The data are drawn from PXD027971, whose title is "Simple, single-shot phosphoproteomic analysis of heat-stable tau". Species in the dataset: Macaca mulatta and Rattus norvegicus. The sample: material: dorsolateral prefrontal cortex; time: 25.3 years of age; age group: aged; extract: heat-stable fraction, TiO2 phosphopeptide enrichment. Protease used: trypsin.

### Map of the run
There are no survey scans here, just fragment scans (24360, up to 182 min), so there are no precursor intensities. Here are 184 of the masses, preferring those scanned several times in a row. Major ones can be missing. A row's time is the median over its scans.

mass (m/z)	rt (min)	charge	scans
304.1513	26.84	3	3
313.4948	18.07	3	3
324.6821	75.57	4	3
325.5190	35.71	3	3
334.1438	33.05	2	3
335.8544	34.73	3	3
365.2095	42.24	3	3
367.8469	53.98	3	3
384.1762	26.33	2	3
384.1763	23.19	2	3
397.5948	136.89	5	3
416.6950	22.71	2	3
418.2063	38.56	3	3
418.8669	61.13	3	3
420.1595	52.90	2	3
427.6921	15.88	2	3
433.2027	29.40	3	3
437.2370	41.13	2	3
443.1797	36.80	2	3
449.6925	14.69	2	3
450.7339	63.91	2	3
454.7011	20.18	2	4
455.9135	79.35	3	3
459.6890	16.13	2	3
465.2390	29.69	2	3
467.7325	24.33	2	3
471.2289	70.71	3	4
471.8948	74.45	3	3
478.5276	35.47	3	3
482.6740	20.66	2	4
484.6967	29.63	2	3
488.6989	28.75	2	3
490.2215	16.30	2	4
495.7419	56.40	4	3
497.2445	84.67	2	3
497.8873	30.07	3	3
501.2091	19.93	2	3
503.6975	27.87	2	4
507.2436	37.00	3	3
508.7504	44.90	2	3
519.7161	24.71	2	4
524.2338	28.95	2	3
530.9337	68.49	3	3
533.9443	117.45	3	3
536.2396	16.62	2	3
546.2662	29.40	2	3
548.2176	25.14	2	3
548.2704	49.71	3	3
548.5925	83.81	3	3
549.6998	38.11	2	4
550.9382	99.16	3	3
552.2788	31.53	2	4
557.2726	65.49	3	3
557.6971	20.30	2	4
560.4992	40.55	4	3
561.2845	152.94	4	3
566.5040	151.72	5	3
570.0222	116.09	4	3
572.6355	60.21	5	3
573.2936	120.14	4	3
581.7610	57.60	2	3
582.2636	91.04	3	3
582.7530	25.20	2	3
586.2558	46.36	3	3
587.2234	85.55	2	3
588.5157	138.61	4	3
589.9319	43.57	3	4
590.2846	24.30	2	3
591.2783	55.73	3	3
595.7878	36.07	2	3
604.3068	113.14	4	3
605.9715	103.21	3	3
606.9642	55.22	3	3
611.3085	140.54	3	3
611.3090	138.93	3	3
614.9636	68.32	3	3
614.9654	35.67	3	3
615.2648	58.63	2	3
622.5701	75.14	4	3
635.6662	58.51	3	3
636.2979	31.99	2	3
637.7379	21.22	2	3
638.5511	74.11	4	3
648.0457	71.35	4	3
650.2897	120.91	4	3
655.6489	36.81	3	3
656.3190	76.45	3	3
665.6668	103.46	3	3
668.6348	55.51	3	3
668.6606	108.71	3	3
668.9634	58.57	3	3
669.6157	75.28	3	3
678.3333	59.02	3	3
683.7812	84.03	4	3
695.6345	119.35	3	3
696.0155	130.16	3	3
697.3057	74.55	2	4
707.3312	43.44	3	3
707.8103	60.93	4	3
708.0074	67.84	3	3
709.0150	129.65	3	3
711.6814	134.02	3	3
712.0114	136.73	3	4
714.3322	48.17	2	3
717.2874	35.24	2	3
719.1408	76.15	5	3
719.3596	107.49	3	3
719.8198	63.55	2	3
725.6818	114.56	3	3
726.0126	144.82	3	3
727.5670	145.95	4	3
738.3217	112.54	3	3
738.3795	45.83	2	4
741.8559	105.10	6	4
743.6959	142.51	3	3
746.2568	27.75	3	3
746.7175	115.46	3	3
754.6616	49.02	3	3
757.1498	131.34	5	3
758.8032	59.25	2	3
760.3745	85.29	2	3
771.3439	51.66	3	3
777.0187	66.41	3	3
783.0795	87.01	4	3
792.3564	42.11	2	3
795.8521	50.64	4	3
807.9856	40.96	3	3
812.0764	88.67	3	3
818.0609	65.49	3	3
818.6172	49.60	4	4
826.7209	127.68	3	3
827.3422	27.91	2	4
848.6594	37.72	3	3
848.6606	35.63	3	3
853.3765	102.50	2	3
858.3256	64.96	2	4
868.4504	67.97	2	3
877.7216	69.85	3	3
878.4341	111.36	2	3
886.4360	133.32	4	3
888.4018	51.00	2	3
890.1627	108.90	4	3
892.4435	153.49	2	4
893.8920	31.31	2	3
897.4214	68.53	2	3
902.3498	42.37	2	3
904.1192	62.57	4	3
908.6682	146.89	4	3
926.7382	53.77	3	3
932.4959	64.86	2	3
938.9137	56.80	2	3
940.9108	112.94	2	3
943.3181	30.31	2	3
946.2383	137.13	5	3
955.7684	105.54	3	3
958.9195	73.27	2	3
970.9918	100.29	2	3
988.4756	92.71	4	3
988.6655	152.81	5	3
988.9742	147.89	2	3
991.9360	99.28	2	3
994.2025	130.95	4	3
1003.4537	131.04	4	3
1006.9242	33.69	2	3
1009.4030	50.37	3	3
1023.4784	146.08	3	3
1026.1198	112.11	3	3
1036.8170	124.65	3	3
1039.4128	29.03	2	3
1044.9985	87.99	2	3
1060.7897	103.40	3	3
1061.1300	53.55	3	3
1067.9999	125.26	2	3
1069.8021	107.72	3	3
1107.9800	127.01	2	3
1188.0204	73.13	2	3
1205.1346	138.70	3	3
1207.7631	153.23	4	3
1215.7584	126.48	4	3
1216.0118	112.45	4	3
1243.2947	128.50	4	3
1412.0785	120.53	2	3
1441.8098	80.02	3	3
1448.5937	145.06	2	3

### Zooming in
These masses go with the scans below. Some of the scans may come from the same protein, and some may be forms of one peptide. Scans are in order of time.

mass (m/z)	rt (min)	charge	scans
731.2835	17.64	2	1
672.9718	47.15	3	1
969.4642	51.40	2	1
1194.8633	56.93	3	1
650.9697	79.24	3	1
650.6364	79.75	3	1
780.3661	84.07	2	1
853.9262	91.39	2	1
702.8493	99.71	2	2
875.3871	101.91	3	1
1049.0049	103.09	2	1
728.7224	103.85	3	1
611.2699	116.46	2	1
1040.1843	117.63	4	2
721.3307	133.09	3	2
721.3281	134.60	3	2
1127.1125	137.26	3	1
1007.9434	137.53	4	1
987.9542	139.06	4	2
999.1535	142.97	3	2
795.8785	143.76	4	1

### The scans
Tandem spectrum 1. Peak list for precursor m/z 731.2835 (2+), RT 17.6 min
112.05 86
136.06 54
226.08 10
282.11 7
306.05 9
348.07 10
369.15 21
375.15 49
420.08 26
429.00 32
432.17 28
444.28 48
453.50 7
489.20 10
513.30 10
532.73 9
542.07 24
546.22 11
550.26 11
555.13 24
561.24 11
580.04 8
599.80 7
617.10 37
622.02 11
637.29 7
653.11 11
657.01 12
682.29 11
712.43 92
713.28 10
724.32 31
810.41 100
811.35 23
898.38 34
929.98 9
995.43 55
Peptide: GGAGGS[+79.9663]PSSSSGSGSSR
ID confidence: 99%
Protein: Protein phosphatase 1 regulatory subunit 14 (PPP1R14C, F7H817)
Explained peaks: 369.15 is b6-H3PO4 | 532.73 is y12-H3PO4²⁺ | 550.26 is y6 | 561.24 is y13-H3PO4²⁺ | 637.29 is y7 | 682.29 is precursor-H3PO4²⁺ | 724.32 is y8 | 811.35 is y9 | 898.38 is y10 | 995.43 is y11

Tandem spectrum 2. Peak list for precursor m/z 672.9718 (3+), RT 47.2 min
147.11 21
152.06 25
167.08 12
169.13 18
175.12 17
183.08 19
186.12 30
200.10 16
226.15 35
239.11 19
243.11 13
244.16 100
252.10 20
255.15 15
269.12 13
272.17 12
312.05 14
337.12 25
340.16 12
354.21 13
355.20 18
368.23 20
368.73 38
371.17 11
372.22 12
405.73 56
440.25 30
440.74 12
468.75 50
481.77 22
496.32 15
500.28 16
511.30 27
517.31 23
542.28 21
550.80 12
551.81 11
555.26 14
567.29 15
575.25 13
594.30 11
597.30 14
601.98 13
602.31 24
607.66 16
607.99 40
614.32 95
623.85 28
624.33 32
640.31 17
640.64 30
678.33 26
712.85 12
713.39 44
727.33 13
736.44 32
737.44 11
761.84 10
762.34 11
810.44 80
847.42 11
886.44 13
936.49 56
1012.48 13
Peptide: KGS[+79.9663]LKNGSMGS[+79.9663]PVNQQPK
ID confidence: 95%
Protein: Family with sequence similarity 219 member A (FAM219A, F7HCD2)
Explained peaks: 147.11 is y1 | 186.12 is b2 | 226.15 is y2-H2O | 243.11 is int. NQ | 244.16 is y2 | 255.15 is b3-H3PO4 | 354.21 is y3-H2O | 355.20 is y3-NH3 | 368.23 is b4-H3PO4 | 371.17 is int. NQQ | 372.22 is y3 | 405.73 is y7²⁺ | 468.75 is y9-H3PO4²⁺ | 496.32 is b5-H3PO4 | 500.28 is y4 | 567.29 is int. PVNQQ | 594.30 is b5 | 597.30 is y5-NH3 | 614.32 is y5 | 640.31 is precursor-H3PO4³⁺ | 640.64 is precursor-H3PO4³⁺ isotope | 713.39 is y6 | 810.44 is y7 | 936.49 is y9-H3PO4

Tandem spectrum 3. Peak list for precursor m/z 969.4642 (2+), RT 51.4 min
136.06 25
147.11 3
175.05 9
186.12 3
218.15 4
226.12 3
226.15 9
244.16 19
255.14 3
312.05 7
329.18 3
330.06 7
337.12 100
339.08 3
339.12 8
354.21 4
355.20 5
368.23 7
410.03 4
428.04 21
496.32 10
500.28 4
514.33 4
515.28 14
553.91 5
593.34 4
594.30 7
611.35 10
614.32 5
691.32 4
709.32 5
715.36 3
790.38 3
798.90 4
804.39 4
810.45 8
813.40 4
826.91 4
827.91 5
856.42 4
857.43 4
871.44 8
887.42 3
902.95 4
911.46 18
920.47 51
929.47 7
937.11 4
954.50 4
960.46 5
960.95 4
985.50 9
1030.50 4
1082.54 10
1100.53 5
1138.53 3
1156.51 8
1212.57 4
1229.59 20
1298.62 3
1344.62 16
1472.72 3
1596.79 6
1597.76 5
Against scan 2, the neutral mass is about 78.98 Da lighter. Recurring here: scan 2's b2, b5, y1, y2, y4, y5 and y7.
Peptide: KGS[+79.9663]LKN[+0.9840]GSMGSPVNQQPK
ID confidence: 90%
Protein: Family with sequence similarity 219 member A (FAM219A, F7HCD2)
Explained peaks: 147.11 is y1 | 186.12 is b2 | 226.15 is y2-H2O | 244.16 is y2 | 255.14 is b3-H3PO4 | 354.21 is y3-H2O | 355.20 is y3-NH3 | 368.23 is b4-H3PO4 | 496.32 is b5-H3PO4 | 500.28 is y4 | 594.30 is b5 | 611.35 is b6-H3PO4 | 614.32 is y5 | 691.32 is b6-H2O | 709.32 is b6 | 798.90 is b16-H3PO4²⁺ | 810.45 is y7 | 827.91 is y16-H3PO4²⁺ | 856.42 is y17-H3PO4²⁺ | 920.47 is precursor-H3PO4²⁺ | 954.50 is y9 | 960.46 is precursor-H2O²⁺ | 960.95 is precursor-NH3²⁺ | 1030.50 is b11-H3PO4 | 1212.57 is y12-NH3 | 1229.59 is y12 | 1344.62 is y13 | 1472.72 is y14 | 1596.79 is b16-H3PO4

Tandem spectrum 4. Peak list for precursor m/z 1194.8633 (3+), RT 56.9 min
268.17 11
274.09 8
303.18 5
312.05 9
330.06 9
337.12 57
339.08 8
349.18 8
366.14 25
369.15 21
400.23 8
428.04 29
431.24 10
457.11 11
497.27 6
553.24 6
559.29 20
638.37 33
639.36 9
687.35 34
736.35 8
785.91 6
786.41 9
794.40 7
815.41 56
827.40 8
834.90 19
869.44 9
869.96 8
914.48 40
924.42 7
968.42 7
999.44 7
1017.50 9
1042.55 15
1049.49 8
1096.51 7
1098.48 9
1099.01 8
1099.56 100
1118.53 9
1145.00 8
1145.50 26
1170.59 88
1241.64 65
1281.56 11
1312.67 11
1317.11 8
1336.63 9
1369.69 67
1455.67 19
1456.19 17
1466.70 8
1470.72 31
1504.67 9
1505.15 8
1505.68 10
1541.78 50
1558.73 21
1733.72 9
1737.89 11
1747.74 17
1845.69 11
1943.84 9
Peptide: GGAGGS[+79.9663]PSSSSGSGSSREDSAPVATGAAAGQVQQQQQR
ID confidence: 85%
Protein: a variant or close relative of Protein phosphatase 1 regulatory subunit 14 (PPP1R14C, F7H817)
Explained peaks: 268.17 is int. APV | 303.18 is y2 | 369.15 is b6-H3PO4 | 431.24 is y3 | 497.27 is int. PVATGA | 553.24 is b8-H3PO4 | 559.29 is y4 | 687.35 is y5 | 815.41 is y6 | 869.44 is y17²⁺ | 914.48 is y7 | 1042.55 is y8 | 1099.56 is y9 | 1170.59 is y10 | 1241.64 is y11 | 1312.67 is y12 | 1369.69 is y13 | 1466.70 is y30²⁺ | 1470.72 is y14 | 1541.78 is y15 | 1558.73 is y32²⁺ | 1737.89 is y17 | 1845.69 is b21 | 1943.84 is b23-H3PO4

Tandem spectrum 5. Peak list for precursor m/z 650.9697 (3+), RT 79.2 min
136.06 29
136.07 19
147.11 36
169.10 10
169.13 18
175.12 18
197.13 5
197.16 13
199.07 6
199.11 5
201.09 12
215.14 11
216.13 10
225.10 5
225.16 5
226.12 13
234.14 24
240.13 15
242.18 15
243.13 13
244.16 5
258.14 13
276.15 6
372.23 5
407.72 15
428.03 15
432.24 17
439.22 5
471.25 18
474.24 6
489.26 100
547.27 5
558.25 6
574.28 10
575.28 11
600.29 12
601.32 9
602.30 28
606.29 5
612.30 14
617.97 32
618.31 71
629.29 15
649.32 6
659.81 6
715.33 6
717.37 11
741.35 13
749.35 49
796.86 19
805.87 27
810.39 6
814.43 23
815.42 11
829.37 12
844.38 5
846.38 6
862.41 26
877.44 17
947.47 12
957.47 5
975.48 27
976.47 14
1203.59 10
Peptide: KLEYDS[+79.9663]GSLKMEPGTSK with an M+1 precursor
ID confidence: 55%
Other possibilities: KLEYDSGS[+79.9663]LKMEPGTSK with an M+1 precursor - 45%
Protein: Neuron navigator 1 (NAV1, A0A1D5QAQ3)
Explained peaks for the first candidate: 136.07 is imm Y | 147.11 is y1 | 215.14 is int. LE-CO | 216.13 is y2-H2O | 225.16 is b2-NH3 | 234.14 is y2 | 240.13 is int. GSL-H2O | 242.18 is b2 | 243.13 is int. LE | 258.14 is int. GSL | 439.22 is y8²⁺ | 471.25 is y5-H2O | 489.26 is y5 | 600.29 is y6-H2O | 602.30 is y12-H3PO4²⁺ | 617.97 is precursor-H3PO4³⁺ | 618.31 is y6 | 649.32 is b5 | 659.81 is y13-H3PO4²⁺ | 741.35 is y14-H3PO4²⁺ | 749.35 is y7 | 805.87 is y15-H3PO4²⁺ | 862.41 is y16-H3PO4²⁺ | 877.44 is y8 | 975.48 is b9-H3PO4 | 1203.59 is y12-H3PO4

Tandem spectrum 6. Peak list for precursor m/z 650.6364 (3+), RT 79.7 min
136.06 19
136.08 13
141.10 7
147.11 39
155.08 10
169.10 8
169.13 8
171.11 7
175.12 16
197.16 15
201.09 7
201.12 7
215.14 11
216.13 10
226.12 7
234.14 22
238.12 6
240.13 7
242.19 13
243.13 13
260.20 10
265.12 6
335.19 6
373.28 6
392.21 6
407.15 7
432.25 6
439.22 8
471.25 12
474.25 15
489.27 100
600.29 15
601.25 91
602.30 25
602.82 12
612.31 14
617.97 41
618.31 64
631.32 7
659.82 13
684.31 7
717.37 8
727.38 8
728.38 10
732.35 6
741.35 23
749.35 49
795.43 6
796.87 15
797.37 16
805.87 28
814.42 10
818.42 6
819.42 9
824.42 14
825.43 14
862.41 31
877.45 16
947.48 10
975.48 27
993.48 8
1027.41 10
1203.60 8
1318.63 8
Peptide: KLEYDS[+79.9663]GSLKMEPGTSK
ID confidence: 55%
Other possibilities: KLEYDSGS[+79.9663]LKMEPGTSK - 45%
Protein: Neuron navigator 1 (NAV1, A0A1D5QAQ3)
Explained peaks for the first candidate: 136.08 is imm Y | 147.11 is y1 | 155.08 is int. PG | 201.12 is int. SL | 215.14 is int. LE-CO | 216.13 is y2-H2O | 234.14 is y2 | 242.19 is b2 | 243.13 is int. LE | 335.19 is y3 | 392.21 is y4 | 439.22 is y8²⁺ | 471.25 is y5-H2O | 489.27 is y5 | 600.29 is y6-H2O | 602.30 is y12-H3PO4²⁺ | 617.97 is precursor-H3PO4³⁺ | 618.31 is y6 | 659.82 is y13-H3PO4²⁺ | 741.35 is y14-H3PO4²⁺ | 749.35 is y7 | 805.87 is y15-H3PO4²⁺ | 877.45 is y8 | 975.48 is b9-H3PO4 | 1203.60 is y12-H3PO4 | 1318.63 is y13-H3PO4

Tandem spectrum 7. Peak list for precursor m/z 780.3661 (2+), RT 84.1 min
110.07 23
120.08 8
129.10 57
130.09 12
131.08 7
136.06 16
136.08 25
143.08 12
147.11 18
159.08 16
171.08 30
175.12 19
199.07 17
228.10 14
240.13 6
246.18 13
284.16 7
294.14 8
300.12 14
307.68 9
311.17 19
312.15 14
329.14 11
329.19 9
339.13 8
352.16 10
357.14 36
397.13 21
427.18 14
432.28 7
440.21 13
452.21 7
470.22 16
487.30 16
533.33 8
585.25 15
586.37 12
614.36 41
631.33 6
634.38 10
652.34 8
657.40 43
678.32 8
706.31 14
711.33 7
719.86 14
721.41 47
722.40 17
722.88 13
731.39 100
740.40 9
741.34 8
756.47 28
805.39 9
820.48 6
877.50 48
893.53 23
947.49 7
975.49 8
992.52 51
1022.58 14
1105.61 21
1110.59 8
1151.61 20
Peptide: SAS[+79.9663]ELN[+0.9840]GVSTTSVVK
ID confidence: 90%
Protein: SH3 domain containing GRB2 like 3, endophilin A3 (SH3GL3, A0A5F7ZHJ2)
Explained peaks: 129.10 is y1-H2O | 130.09 is y1-NH3 | 131.08 is a2 | 147.11 is y1 | 159.08 is b2 | 228.10 is b3-H3PO4 | 246.18 is y2 | 357.14 is b4-H3PO4 | 432.28 is y4 | 470.22 is b5-H3PO4 | 533.33 is y5 | 585.25 is b6-H3PO4 | 634.38 is y6 | 652.34 is y13-H3PO4²⁺ | 721.41 is y7 | 741.34 is b8-H3PO4 | 820.48 is y8 | 877.50 is y9 | 975.49 is y10-NH3 | 992.52 is y10 | 1105.61 is y11

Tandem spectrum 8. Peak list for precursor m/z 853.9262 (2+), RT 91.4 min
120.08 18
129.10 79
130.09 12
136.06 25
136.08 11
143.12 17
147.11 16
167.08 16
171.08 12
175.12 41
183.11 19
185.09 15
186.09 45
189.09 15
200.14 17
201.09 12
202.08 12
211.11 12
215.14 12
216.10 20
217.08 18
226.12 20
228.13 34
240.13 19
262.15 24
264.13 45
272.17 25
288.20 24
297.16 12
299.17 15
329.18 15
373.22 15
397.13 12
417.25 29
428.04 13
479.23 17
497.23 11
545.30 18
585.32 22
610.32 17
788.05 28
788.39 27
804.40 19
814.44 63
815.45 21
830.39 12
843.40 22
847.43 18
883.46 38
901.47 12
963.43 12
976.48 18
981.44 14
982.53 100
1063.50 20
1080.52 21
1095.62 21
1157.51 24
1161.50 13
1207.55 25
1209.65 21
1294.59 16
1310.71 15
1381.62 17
Peptide: GQLTNIVS[+79.9663]PTAATTPR
ID confidence: 99%
Protein: Neuron navigator 1 (NAV1, A0A1D5QAQ3)
Explained peaks: 175.12 is y1 | 186.09 is b2 | 272.17 is y2 | 299.17 is b3 | 329.18 is int. LTN | 373.22 is y3 | 497.23 is b5-NH3 | 545.30 is y5 | 610.32 is b6-NH3 | 814.44 is y8 | 883.46 is y9-H3PO4 | 963.43 is y9-H2O | 981.44 is y9 | 982.53 is y10-H3PO4 | 1095.62 is y11-H3PO4 | 1209.65 is y12-H3PO4 | 1310.71 is y13-H3PO4

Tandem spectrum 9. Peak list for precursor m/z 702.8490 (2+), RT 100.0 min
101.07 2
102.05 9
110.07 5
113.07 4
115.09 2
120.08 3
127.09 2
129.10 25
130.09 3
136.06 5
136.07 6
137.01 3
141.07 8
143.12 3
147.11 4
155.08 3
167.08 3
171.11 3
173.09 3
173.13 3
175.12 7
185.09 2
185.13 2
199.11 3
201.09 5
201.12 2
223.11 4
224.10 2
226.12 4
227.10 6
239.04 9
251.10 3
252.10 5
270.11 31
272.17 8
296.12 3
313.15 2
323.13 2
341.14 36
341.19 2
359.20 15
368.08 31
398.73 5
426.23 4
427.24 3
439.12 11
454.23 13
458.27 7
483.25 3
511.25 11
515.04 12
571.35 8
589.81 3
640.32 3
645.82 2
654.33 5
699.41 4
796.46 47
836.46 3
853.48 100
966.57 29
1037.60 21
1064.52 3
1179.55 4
Peptide: S[+79.9663]AEALGPGALVSPR
ID confidence: 99%
Protein: Rho GTPase activating protein 23 (ARHGAP23, A0A1D5R487)
Explained peaks: 102.05 is imm E | 127.09 is int. GP-CO | 141.07 is b2-H3PO4 | 143.12 is int. LG-CO | 155.08 is int. GP | 167.08 is int. SP-H2O | 171.11 is int. LG | 173.09 is int. AE-CO | 175.12 is y1 | 185.09 is int. SP | 185.13 is int. AL | 201.09 is int. AE | 226.12 is int. PGA | 239.04 is b2 | 270.11 is b3-H3PO4 | 272.17 is y2 | 341.14 is b4-H3PO4 | 359.20 is y3 | 368.08 is b3 | 398.73 is y8²⁺ | 427.24 is y9²⁺ | 439.12 is b4 | 454.23 is b5-H3PO4 | 458.27 is y4 | 511.25 is b6-H3PO4 | 571.35 is y5 | 699.41 is y7 | 796.46 is y8 | 836.46 is y9-NH3 | 853.48 is y9 | 966.57 is y10 | 1037.60 is y11

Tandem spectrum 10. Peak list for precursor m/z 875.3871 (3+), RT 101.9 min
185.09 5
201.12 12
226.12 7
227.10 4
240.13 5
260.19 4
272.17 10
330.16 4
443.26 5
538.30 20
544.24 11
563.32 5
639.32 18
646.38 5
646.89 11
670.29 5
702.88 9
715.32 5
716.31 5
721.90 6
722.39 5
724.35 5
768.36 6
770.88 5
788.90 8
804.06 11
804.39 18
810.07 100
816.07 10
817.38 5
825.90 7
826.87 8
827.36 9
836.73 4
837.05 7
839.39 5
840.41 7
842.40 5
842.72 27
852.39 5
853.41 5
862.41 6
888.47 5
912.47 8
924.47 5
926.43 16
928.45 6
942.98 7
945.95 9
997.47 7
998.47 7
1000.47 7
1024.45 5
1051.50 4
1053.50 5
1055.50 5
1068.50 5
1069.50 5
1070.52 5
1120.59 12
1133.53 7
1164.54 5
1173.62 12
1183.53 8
Peptide: GNRTDGS[+79.9663]IS[+79.9663]GDRQPVTVADYISR
ID confidence: 85%
Protein: FMR1 autosomal homolog 2 (FXR2, A0A5F8AKP5)
Explained peaks: 538.30 is y4 | 544.24 is b5 | 670.29 is b7-H3PO4 | 702.88 is y12²⁺ | 724.35 is y6 | 788.90 is y14²⁺ | 842.72 is precursor-H3PO4³⁺ | 924.47 is y8 | 1120.59 is y10

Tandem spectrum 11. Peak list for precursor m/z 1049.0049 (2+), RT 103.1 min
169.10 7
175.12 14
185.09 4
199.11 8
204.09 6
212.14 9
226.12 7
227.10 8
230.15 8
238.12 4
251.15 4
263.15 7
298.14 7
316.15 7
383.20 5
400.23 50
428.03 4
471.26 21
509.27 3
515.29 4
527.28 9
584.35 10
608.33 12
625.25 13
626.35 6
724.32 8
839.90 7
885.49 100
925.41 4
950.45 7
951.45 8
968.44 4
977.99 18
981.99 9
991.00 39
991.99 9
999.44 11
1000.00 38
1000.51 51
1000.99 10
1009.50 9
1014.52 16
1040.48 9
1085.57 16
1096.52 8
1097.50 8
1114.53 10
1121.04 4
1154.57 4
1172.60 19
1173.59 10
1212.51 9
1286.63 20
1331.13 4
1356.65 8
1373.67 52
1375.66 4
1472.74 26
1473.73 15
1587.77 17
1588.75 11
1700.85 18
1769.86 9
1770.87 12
Peptide: KTS[+79.9663]LDVSNSAEPGFLAPGAR
ID confidence: 95%
Protein: Neuron navigator 1 (NAV1, A0A1D5QAQ3)
Explained peaks: 169.10 is int. AP | 175.12 is y1 | 199.11 is int. EP-CO | 212.14 is b2-H2O | 226.12 is int. APG | 227.10 is int. EP | 230.15 is b2 | 298.14 is int. AEP | 383.20 is y4-NH3 | 400.23 is y4 | 471.26 is y5 | 527.28 is b5-H3PO4 | 584.35 is y6 | 625.25 is b5 | 626.35 is b6-H3PO4 | 724.32 is b6 | 885.49 is y9 | 925.41 is b8 | 1000.00 is precursor-H3PO4²⁺ | 1000.51 is precursor-H3PO4²⁺ isotope | 1014.52 is y10 | 1040.48 is precursor-NH3²⁺ | 1085.57 is y11 | 1114.53 is b11-H3PO4 | 1154.57 is y12-H2O | 1172.60 is y12 | 1212.51 is b11 | 1286.63 is y13 | 1356.65 is y14-NH3 | 1373.67 is y14 | 1472.74 is y15 | 1587.77 is y16 | 1700.85 is y17 | 1769.86 is y18-H3PO4 | 1770.87 is y18-H3PO4 isotope

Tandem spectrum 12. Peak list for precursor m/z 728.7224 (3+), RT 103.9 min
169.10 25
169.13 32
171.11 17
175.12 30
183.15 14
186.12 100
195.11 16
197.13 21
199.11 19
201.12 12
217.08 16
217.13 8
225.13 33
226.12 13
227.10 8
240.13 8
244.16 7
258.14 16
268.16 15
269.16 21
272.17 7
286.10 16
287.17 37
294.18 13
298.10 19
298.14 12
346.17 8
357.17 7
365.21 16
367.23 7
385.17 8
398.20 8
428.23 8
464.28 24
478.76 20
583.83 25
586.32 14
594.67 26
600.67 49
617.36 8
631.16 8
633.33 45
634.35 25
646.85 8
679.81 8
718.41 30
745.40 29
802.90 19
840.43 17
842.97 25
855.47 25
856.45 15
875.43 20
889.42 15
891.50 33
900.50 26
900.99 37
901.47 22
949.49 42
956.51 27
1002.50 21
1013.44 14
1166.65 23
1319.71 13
Peptide: GKTPPVAVTS[+79.9663]PITHTAQSALK
ID confidence: 80%
Other possibilities: GKTPPVAVT[+79.9663]SPITHTAQSALK - 10%
Protein: Neuron navigator 1 (NAV1, A0A1D5QAQ3)
Explained peaks for the first candidate: 169.10 is b2-NH3 | 186.12 is b2 | 201.12 is y4-NH3²⁺ | 268.16 is int. PVA | 269.16 is b3-H2O | 287.17 is b3 | 294.18 is int. PPV | 365.21 is int. PPVA | 367.23 is int. PVAV | 428.23 is y8²⁺ | 464.28 is int. PPVAV | 478.76 is y9²⁺ | 583.83 is y11²⁺ | 617.36 is y6 | 633.33 is y18³⁺ | 634.35 is b7-NH3 | 718.41 is y7 | 802.90 is y15²⁺ | 855.47 is y8 | 875.43 is b17-NH3²⁺ | 900.50 is y18-H3PO4²⁺ | 949.49 is y18²⁺ | 956.51 is y9 | 1166.65 is y11

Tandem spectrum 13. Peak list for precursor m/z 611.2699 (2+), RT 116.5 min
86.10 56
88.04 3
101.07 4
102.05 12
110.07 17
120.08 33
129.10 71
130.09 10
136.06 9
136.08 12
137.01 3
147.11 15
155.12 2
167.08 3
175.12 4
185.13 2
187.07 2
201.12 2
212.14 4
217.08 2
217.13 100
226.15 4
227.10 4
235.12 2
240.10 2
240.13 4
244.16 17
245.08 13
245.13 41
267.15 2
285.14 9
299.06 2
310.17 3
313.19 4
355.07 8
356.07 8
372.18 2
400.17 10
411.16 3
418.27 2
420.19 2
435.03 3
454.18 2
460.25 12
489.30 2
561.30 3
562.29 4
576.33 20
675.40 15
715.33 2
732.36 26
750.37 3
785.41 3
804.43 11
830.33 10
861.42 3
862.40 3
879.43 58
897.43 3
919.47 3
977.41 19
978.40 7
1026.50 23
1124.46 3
Peptide: PFFGNTFS[+79.9663]PK
ID confidence: 99%
Protein: Chibby 1, beta catenin antagonist (CBY1, A0A5K1U8E7)
Explained peaks: 120.08 is imm F | 129.10 is y1-H2O | 130.09 is y1-NH3 | 147.11 is y1 | 217.13 is a2 | 226.15 is y2-H2O | 244.16 is y2 | 245.13 is b2 | 313.19 is y3-H3PO4 | 411.16 is y3 | 420.19 is int. FGNT | 460.25 is y4-H3PO4 | 561.30 is y5-H3PO4 | 562.29 is precursor-H3PO4²⁺ | 732.36 is y7-H3PO4 | 830.33 is y7 | 879.43 is y8-H3PO4 | 977.41 is y8 | 1026.50 is y9-H3PO4 | 1124.46 is y9

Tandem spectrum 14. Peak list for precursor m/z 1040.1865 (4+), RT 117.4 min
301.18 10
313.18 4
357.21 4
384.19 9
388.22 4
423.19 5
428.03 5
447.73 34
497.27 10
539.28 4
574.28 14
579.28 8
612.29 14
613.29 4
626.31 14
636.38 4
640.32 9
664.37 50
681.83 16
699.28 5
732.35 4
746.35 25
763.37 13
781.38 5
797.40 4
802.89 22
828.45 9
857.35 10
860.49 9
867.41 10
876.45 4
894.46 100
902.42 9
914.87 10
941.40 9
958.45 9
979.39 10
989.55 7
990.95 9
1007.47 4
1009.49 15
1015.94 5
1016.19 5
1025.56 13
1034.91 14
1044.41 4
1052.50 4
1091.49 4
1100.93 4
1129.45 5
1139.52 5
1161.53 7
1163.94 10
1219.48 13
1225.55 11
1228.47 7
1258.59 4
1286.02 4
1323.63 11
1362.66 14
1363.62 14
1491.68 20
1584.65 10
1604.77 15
Peptide: LKDLGHPVEEEDELES[+79.9663]GDQEDEDDESEDPGKDLDHI
ID confidence: 90%
Protein: General vesicular transport factor p115 (USO1, F6UHQ9)
Explained peaks: 357.21 is b3 | 384.19 is y3 | 423.19 is int. DLGH | 447.73 is y8²⁺ | 497.27 is y4 | 612.29 is y5 | 613.29 is y11²⁺ | 626.31 is int. PGKDLD | 636.38 is a6 | 664.37 is b6 | 681.83 is b12²⁺ | 699.28 is int. PVEEED | 746.35 is b13²⁺ | 797.40 is y7 | 802.89 is b14²⁺ | 857.35 is y15²⁺ | 860.49 is b8 | 867.41 is b15²⁺ | 876.45 is y8-H2O | 894.46 is y8 | 914.87 is y16²⁺ | 979.39 is y17²⁺ | 989.55 is b9 | 1009.49 is y9 | 1034.91 is y18-NH3²⁺ | 1100.93 is y19²⁺ | 1129.45 is y20²⁺ | 1163.94 is y21-H3PO4²⁺ | 1225.55 is y11 | 1228.47 is y22-H3PO4²⁺ | 1362.66 is b12 | 1491.68 is b13 | 1584.65 is y14 | 1604.77 is b14

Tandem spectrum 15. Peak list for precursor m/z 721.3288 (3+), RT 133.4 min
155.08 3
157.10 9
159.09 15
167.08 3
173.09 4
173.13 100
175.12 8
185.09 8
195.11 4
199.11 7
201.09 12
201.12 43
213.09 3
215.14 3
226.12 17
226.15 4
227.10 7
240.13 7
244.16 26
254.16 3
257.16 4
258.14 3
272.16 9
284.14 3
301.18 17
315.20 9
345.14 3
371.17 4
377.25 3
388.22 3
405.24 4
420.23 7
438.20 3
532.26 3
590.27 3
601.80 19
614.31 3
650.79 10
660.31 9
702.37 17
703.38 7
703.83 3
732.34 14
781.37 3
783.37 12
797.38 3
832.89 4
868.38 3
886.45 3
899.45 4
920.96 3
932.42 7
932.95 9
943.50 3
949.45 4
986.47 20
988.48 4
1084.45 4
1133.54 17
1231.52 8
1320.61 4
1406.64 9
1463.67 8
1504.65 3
Peptide: SLAESGLSWFSES[+79.9663]EEKAPK
ID confidence: 85%
Other possibilities: SLAESGLSWFS[+79.9663]ESEEKAPK - 10%
Protein: Neuron navigator 1 (NAV1, A0A1D5QAQ3)
Explained peaks for the first candidate: 159.09 is imm W | 173.09 is int. AE-CO | 173.13 is a2 | 201.09 is int. AE | 201.12 is b2 | 226.15 is y2-H2O | 240.13 is int. EK-H2O | 244.16 is y2 | 258.14 is int. EK | 272.16 is b3 | 315.20 is y3 | 345.14 is int. AESG | 660.31 is y11-H3PO4²⁺ | 703.83 is y12-H3PO4²⁺ | 868.38 is y7 | 932.42 is y17-H3PO4²⁺ | 986.47 is y9-H3PO4 | 1084.45 is y9 | 1133.54 is y10-H3PO4 | 1231.52 is y10 | 1406.64 is y12-H3PO4

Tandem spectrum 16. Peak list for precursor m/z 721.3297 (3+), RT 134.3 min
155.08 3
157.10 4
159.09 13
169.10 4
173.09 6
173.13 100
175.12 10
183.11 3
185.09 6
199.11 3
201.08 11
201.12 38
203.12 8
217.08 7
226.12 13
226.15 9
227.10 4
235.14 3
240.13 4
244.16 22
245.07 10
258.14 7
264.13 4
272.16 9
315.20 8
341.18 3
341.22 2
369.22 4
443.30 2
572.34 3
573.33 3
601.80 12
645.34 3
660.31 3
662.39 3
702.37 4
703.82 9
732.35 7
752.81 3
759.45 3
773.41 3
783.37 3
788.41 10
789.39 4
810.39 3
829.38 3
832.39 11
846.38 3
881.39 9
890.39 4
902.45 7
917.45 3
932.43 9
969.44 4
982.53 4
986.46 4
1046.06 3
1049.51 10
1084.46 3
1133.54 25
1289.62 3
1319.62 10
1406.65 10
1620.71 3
Same precursor as scan 15. A modification may sit on another residue here, which would move the fragments between the two sites. The peaks in common include that scan's b2, b3, y2, y3 and y9.
Peptide: SLAESGLSWFS[+79.9663]ESEEKAPK
ID confidence: 99%
Protein: Neuron navigator 1 (NAV1, A0A1D5QAQ3)
Explained peaks: 159.09 is imm W | 169.10 is int. AP | 173.09 is int. AE-CO | 173.13 is a2 | 183.11 is b2-H2O | 201.08 is int. AE | 201.12 is b2 | 217.08 is int. ES | 226.15 is y2-H2O | 240.13 is int. EK-H2O | 244.16 is y2 | 258.14 is int. EK | 272.16 is b3 | 315.20 is y3 | 443.30 is y4 | 572.34 is y5 | 660.31 is y11-H3PO4²⁺ | 703.82 is y12-H3PO4²⁺ | 752.81 is y12²⁺ | 788.41 is y7 | 832.39 is y15-H3PO4²⁺ | 881.39 is y15²⁺ | 917.45 is y8 | 932.43 is y17-H3PO4²⁺ | 986.46 is y9-H3PO4 | 1084.46 is y9 | 1133.54 is y10-H3PO4 | 1319.62 is y11-H3PO4 | 1406.65 is y12-H3PO4

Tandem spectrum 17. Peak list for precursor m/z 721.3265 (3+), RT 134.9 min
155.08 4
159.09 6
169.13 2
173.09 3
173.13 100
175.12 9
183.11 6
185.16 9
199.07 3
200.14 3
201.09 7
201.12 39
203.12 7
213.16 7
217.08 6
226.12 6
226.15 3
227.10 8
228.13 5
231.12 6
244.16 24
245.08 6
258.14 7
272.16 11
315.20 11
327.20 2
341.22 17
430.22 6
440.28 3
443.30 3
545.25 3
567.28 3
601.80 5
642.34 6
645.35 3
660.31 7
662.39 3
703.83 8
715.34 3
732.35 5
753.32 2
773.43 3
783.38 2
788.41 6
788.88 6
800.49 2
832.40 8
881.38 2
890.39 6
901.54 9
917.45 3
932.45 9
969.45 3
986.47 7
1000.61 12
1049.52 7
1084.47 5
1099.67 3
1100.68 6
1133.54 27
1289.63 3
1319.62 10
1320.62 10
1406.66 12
The same precursor as scan 15, but 2 min later. A modification may sit on another residue here, which would move the fragments between the two sites. Shared peaks include scan 15's b2, b3, y2 and y3.
Peptide: SLAESGLSWFS[+79.9663]ESEEKAPK
ID confidence: 99%
Protein: Neuron navigator 1 (NAV1, A0A1D5QAQ3)
Explained peaks: 159.09 is imm W | 173.09 is int. AE-CO | 173.13 is a2 | 183.11 is b2-H2O | 199.07 is int. ES-H2O | 200.14 is int. KA | 201.09 is int. AE | 201.12 is b2 | 217.08 is int. ES | 226.15 is y2-H2O | 244.16 is y2 | 258.14 is int. EK | 272.16 is b3 | 315.20 is y3 | 443.30 is y4 | 545.25 is b6 | 567.28 is y10-H3PO4²⁺ | 660.31 is y11-H3PO4²⁺ | 703.83 is y12-H3PO4²⁺ | 788.41 is y7 | 788.88 is y14-H3PO4²⁺ | 832.40 is y15-H3PO4²⁺ | 881.38 is y15²⁺ | 917.45 is y8 | 932.45 is y17-H3PO4²⁺ | 986.47 is y9-H3PO4 | 1133.54 is y10-H3PO4 | 1319.62 is y11-H3PO4 | 1320.62 is y11-H3PO4 isotope | 1406.66 is y12-H3PO4
Further peaks fit a co-eluting peptide: IVQVVTAEAVAVLK (2+), giving 213.16 is b2 | 341.22 is b3 | 440.28 is b4 | 800.49 is y8 | 901.54 is y9 | 1000.61 is y10 | 1099.67 is y11

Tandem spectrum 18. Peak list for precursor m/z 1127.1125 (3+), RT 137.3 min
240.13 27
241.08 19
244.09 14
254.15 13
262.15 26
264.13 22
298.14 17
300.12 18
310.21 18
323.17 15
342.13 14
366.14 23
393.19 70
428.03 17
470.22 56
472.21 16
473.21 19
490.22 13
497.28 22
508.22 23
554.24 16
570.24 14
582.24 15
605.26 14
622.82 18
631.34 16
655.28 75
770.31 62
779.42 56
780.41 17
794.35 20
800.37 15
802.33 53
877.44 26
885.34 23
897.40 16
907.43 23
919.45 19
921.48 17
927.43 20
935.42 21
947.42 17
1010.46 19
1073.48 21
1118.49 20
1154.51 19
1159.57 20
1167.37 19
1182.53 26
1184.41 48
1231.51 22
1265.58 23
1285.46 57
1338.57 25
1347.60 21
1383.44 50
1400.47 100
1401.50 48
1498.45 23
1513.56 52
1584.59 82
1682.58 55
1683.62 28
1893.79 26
Peptide: GYSS[+79.9663]LDQSPDEKPLVALDTDS[+79.9663]DDDFDMSR with an M+1 precursor
ID confidence: 45%
Other possibilities: GYS[+79.9663]SLDQSPDEKPLVALDTDS[+79.9663]DDDFDMSR with an M+1 precursor - 30%; GYSSLDQS[+79.9663]PDEKPLVALDTDS[+79.9663]DDDFDMSR with an M+1 precursor - 20%
Protein: Family with sequence similarity 219 member A (FAM219A, F7HCD2)
Explained peaks for the first candidate: 244.09 is int. DQ | 262.15 is y2 | 300.12 is int. SPD | 310.21 is int. PLV | 342.13 is int. PDE | 393.19 is y3 | 470.22 is int. PDEK | 490.22 is b5-H3PO4 | 508.22 is y4 | 605.26 is b6-H3PO4 | 655.28 is y5 | 770.31 is y6 | 885.34 is y7 | 947.42 is y17-H3PO4²⁺ | 1167.37 is y9 | 1184.41 is y10-H3PO4 | 1285.46 is y11-H3PO4 | 1383.44 is y11 | 1400.47 is y12-H3PO4 | 1498.45 is y12 | 1513.56 is y13-H3PO4 | 1584.59 is y14-H3PO4 | 1682.58 is y14 | 1893.79 is y17-H3PO4

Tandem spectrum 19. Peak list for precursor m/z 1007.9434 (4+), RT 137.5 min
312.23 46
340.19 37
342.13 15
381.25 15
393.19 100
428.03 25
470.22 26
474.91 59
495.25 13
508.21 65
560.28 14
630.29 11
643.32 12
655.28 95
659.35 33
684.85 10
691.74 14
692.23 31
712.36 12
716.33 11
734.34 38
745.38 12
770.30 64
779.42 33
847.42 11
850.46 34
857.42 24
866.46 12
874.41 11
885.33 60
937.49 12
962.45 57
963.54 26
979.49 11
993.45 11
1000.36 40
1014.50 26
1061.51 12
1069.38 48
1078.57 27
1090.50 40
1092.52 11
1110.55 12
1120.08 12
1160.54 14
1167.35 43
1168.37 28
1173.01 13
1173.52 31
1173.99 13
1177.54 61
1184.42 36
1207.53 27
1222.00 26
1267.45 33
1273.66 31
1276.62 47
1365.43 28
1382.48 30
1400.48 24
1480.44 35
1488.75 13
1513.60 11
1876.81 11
Peptide: LVVPNKGYSSLDQSPDEKPLVALDT[+79.9663]DS[+79.9663]DDDFDMSR
ID confidence: 50%
Other possibilities: LVVPNKGYSSLDQS[+79.9663]PDEKPLVALDTDS[+79.9663]DDDFDMSR - 30%
Protein: Family with sequence similarity 219 member A (FAM219A, F7HCD2)
Explained peaks for the first candidate: 312.23 is b3 | 340.19 is int. PNK | 342.13 is int. PDE | 381.25 is int. PLVA | 393.19 is y3 | 470.22 is int. PDEK | 508.21 is y4 | 560.28 is int. PNKGY | 655.28 is y5 | 770.30 is y6 | 885.33 is y7 | 979.49 is b18²⁺ | 1000.36 is y8 | 1069.38 is y9-H3PO4 | 1167.35 is y9 | 1184.42 is y10-H3PO4 | 1222.00 is y21-H3PO4²⁺ | 1273.66 is b12 | 1365.43 is y11-H3PO4 | 1480.44 is y12-H3PO4 | 1488.75 is b14

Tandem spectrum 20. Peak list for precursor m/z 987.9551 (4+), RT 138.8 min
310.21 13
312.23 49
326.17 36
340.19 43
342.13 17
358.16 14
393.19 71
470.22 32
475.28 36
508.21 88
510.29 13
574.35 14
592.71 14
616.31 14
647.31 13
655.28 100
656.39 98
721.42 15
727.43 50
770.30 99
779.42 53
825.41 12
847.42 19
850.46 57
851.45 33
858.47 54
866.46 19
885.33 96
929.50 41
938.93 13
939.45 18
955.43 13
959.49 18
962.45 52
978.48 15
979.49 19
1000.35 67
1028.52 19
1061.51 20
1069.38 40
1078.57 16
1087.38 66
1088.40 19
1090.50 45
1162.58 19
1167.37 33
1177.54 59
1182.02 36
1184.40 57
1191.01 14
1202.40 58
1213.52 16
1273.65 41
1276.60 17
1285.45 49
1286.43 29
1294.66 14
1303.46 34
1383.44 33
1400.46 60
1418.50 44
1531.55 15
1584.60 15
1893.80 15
Peptide: LVVPNKGYSSLDQS[+79.9663]PDEKPLVALDTDSDDDFDMSR
ID confidence: 65%
Other possibilities: LVVPNKGYS[+79.9663]SLDQSPDEKPLVALDTDSDDDFDMSR - 10%; LVVPNKGYSS[+79.9663]LDQSPDEKPLVALDTDSDDDFDMSR - 10%
Protein: Family with sequence similarity 219 member A (FAM219A, F7HCD2)
Explained peaks for the first candidate: 310.21 is int. PLV | 312.23 is b3 | 340.19 is int. PNK | 342.13 is int. PDE | 393.19 is y3 | 470.22 is int. PDEK | 508.21 is y4 | 592.71 is y10-H2O²⁺ | 647.31 is int. PNKGYS | 655.28 is y5 | 770.30 is y6 | 885.33 is y7 | 955.43 is b17²⁺ | 1000.35 is y8 | 1069.38 is y9-H2O | 1087.38 is y9 | 1182.02 is y21-H2O²⁺ | 1184.40 is y10-H2O | 1191.01 is y21²⁺ | 1273.65 is b12 | 1285.45 is y11-H2O | 1286.43 is y11-NH3 | 1303.46 is y11 | 1418.50 is y12 | 1584.60 is y14-H2O | 1893.80 is y17-H2O

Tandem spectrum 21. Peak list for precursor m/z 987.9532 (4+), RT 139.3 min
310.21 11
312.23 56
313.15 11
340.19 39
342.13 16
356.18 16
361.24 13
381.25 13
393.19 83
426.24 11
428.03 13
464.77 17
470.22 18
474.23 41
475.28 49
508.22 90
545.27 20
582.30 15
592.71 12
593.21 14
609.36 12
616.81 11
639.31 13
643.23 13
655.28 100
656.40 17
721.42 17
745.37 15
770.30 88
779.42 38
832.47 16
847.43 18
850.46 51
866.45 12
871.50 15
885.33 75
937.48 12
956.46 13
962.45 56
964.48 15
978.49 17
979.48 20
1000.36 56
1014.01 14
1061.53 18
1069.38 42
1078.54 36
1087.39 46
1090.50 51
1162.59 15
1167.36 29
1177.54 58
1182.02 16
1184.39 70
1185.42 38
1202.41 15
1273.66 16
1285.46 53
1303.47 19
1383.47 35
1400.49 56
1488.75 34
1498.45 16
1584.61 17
Peptide: LVVPNKGYSSLDQSPDEKPLVALDTDS[+79.9663]DDDFDMSR
ID confidence: 80%
Other possibilities: LVVPNKGYSSLDQSPDEKPLVALDT[+79.9663]DSDDDFDMSR - 10%
Protein: Family with sequence similarity 219 member A (FAM219A, F7HCD2)
Explained peaks for the first candidate: 310.21 is int. PLV | 312.23 is b3 | 313.15 is int. QSP | 340.19 is int. PNK | 342.13 is int. PDE | 381.25 is int. PLVA | 393.19 is y3 | 470.22 is int. PDEK | 508.22 is y4 | 592.71 is y10-H3PO4²⁺ | 593.21 is y10-H3PO4²⁺ isotope | 643.23 is y11-H3PO4²⁺ | 655.28 is y5 | 770.30 is y6 | 871.50 is b8 | 885.33 is y7 | 979.48 is b18²⁺ | 1000.36 is y8 | 1069.38 is y9-H3PO4 | 1167.36 is y9 | 1182.02 is y21-H3PO4²⁺ | 1184.39 is y10-H3PO4 | 1273.66 is b12 | 1285.46 is y11-H3PO4 | 1400.49 is y12-H3PO4 | 1488.75 is b14 | 1498.45 is y12 | 1584.61 is y14-H3PO4

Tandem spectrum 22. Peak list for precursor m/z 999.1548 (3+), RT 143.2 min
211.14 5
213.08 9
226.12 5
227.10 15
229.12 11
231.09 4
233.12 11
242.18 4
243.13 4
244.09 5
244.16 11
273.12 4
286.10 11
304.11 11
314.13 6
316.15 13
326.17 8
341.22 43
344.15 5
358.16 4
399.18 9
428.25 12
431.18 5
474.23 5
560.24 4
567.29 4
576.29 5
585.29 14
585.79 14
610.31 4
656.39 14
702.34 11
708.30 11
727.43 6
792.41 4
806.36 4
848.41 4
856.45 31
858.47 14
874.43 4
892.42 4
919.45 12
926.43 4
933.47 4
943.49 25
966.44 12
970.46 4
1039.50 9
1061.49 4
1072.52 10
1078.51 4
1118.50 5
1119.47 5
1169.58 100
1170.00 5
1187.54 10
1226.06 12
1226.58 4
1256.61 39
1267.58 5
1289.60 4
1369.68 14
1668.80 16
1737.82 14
Peptide: ASGQSFEVILKS[+79.9663]PSDLSPESPMLSSPPK
ID confidence: 95%
Protein: Stathmin (STMN3, F6V0C3)
Explained peaks: 227.10 is int. PE | 229.12 is int. EV | 242.18 is int. LK | 244.16 is y2 | 273.12 is int. SGQ | 314.13 is int. SPE | 316.15 is int. SDL | 341.22 is y3 | 344.15 is b4 | 428.25 is y4 | 431.18 is b5 | 560.24 is b6-H2O | 576.29 is y11-H2O²⁺ | 585.29 is y11²⁺ | 585.79 is y11²⁺ isotope | 806.36 is b8 | 856.45 is y8 | 919.45 is b9 | 933.47 is y18-H3PO4²⁺ | 943.49 is y9 | 1061.49 is b20-H2O²⁺ | 1072.52 is y10 | 1169.58 is y11 | 1256.61 is y12 | 1369.68 is y13 | 1668.80 is y16 | 1737.82 is y17-H3PO4

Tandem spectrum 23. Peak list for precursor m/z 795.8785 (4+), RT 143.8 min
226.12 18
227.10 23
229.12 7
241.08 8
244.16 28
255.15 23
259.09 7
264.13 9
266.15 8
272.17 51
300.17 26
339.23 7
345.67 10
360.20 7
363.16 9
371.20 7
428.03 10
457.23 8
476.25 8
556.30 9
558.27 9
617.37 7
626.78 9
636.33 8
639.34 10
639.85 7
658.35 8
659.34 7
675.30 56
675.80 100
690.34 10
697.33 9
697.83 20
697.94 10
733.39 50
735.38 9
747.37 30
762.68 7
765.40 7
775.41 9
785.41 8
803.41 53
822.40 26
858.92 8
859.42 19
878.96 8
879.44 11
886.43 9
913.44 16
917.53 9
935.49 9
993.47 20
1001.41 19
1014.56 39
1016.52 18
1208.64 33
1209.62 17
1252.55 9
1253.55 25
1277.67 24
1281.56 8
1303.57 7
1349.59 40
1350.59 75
Peptide: HSHTIGGLPESDDQSELPS[+79.9663]PPALPMSLSAK with an M+2 precursor
ID confidence: 85%
Protein: Neuron navigator 1 (NAV1, A0A1D5QAQ3)
Explained peaks: 345.67 is b7²⁺ | 556.30 is y11²⁺ | 558.27 is b5-H2O | 636.33 is y6 | 639.34 is y13-H3PO4²⁺ | 690.34 is b7 | 733.39 is y7 | 775.41 is a8 | 785.41 is b8-H2O | 803.41 is b8 | 917.53 is y9 | 1014.56 is y10 | 1277.67 is y13-H3PO4

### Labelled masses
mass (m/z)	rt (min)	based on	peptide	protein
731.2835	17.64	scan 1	GGAGGS[+79.9663]PSSSSGSGSSR	PPP1R14C
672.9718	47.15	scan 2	KGS[+79.9663]LKNGSMGS[+79.9663]PVNQQPK	FAM219A
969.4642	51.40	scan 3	KGS[+79.9663]LKN[+0.9840]GSMGSPVNQQPK	FAM219A
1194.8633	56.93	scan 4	GGAGGS[+79.9663]PSSSSGSGSSREDSAPVATGAAAGQVQQQQQR	a variant or close relative of PPP1R14C
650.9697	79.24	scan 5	KLEYDS[+79.9663]GSLKMEPGTSK with an M+1 precursor (site uncertain)	NAV1
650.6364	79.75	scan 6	KLEYDS[+79.9663]GSLKMEPGTSK (site uncertain)	NAV1
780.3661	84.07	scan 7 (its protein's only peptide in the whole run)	SAS[+79.9663]ELN[+0.9840]GVSTTSVVK	SH3GL3 (rests on one peptide)
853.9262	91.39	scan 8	GQLTNIVS[+79.9663]PTAATTPR	NAV1
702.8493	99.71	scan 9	S[+79.9663]AEALGPGALVSPR	ARHGAP23
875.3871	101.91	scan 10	GNRTDGS[+79.9663]IS[+79.9663]GDRQPVTVADYISR	FXR2
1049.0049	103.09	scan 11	KTS[+79.9663]LDVSNSAEPGFLAPGAR	NAV1
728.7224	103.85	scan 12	GKTPPVAVTS[+79.9663]PITHTAQSALK (site uncertain)	NAV1
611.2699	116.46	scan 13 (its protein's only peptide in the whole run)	PFFGNTFS[+79.9663]PK	CBY1 (rests on one peptide)
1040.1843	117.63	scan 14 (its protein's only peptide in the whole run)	LKDLGHPVEEEDELES[+79.9663]GDQEDEDDESEDPGKDLDHI	USO1 (rests on one peptide)
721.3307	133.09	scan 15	SLAESGLSWFSES[+79.9663]EEKAPK (site uncertain)	NAV1
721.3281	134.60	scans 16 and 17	SLAESGLSWFS[+79.9663]ESEEKAPK	NAV1
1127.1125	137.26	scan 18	GYSS[+79.9663]LDQSPDEKPLVALDTDS[+79.9663]DDDFDMSR with an M+1 precursor (site uncertain)	FAM219A
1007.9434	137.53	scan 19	LVVPNKGYSSLDQSPDEKPLVALDT[+79.9663]DS[+79.9663]DDDFDMSR (site uncertain)	FAM219A
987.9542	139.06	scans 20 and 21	LVVPNKGYSSLDQSPDEKPLVALDTDS[+79.9663]DDDFDMSR (site uncertain)	FAM219A
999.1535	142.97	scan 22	ASGQSFEVILKS[+79.9663]PSDLSPESPMLSSPPK	STMN3
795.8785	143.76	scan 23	HSHTIGGLPESDDQSELPS[+79.9663]PPALPMSLSAK with an M+2 precursor	NAV1

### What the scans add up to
- Scans 1 and 4: 2 peptides of Protein phosphatase 1 regulatory subunit 14 (PPP1R14C, F7H817) or of its close relatives.
- Scans 2, 3, 18, 19, 20 and 21: 3 peptides of Family with sequence similarity 219 member A (FAM219A, F7HCD2). These scans cover residues 62-79 and 89-123 of its 185 residues.
- Scans 5, 6, 8, 11, 12, 15, 16, 17 and 23: 6 peptides of Neuron navigator 1 (NAV1, A0A1D5QAQ3). These scans cover residues 748-783, 816-836, 930-949 and 1247-1292 of its 2158 residues.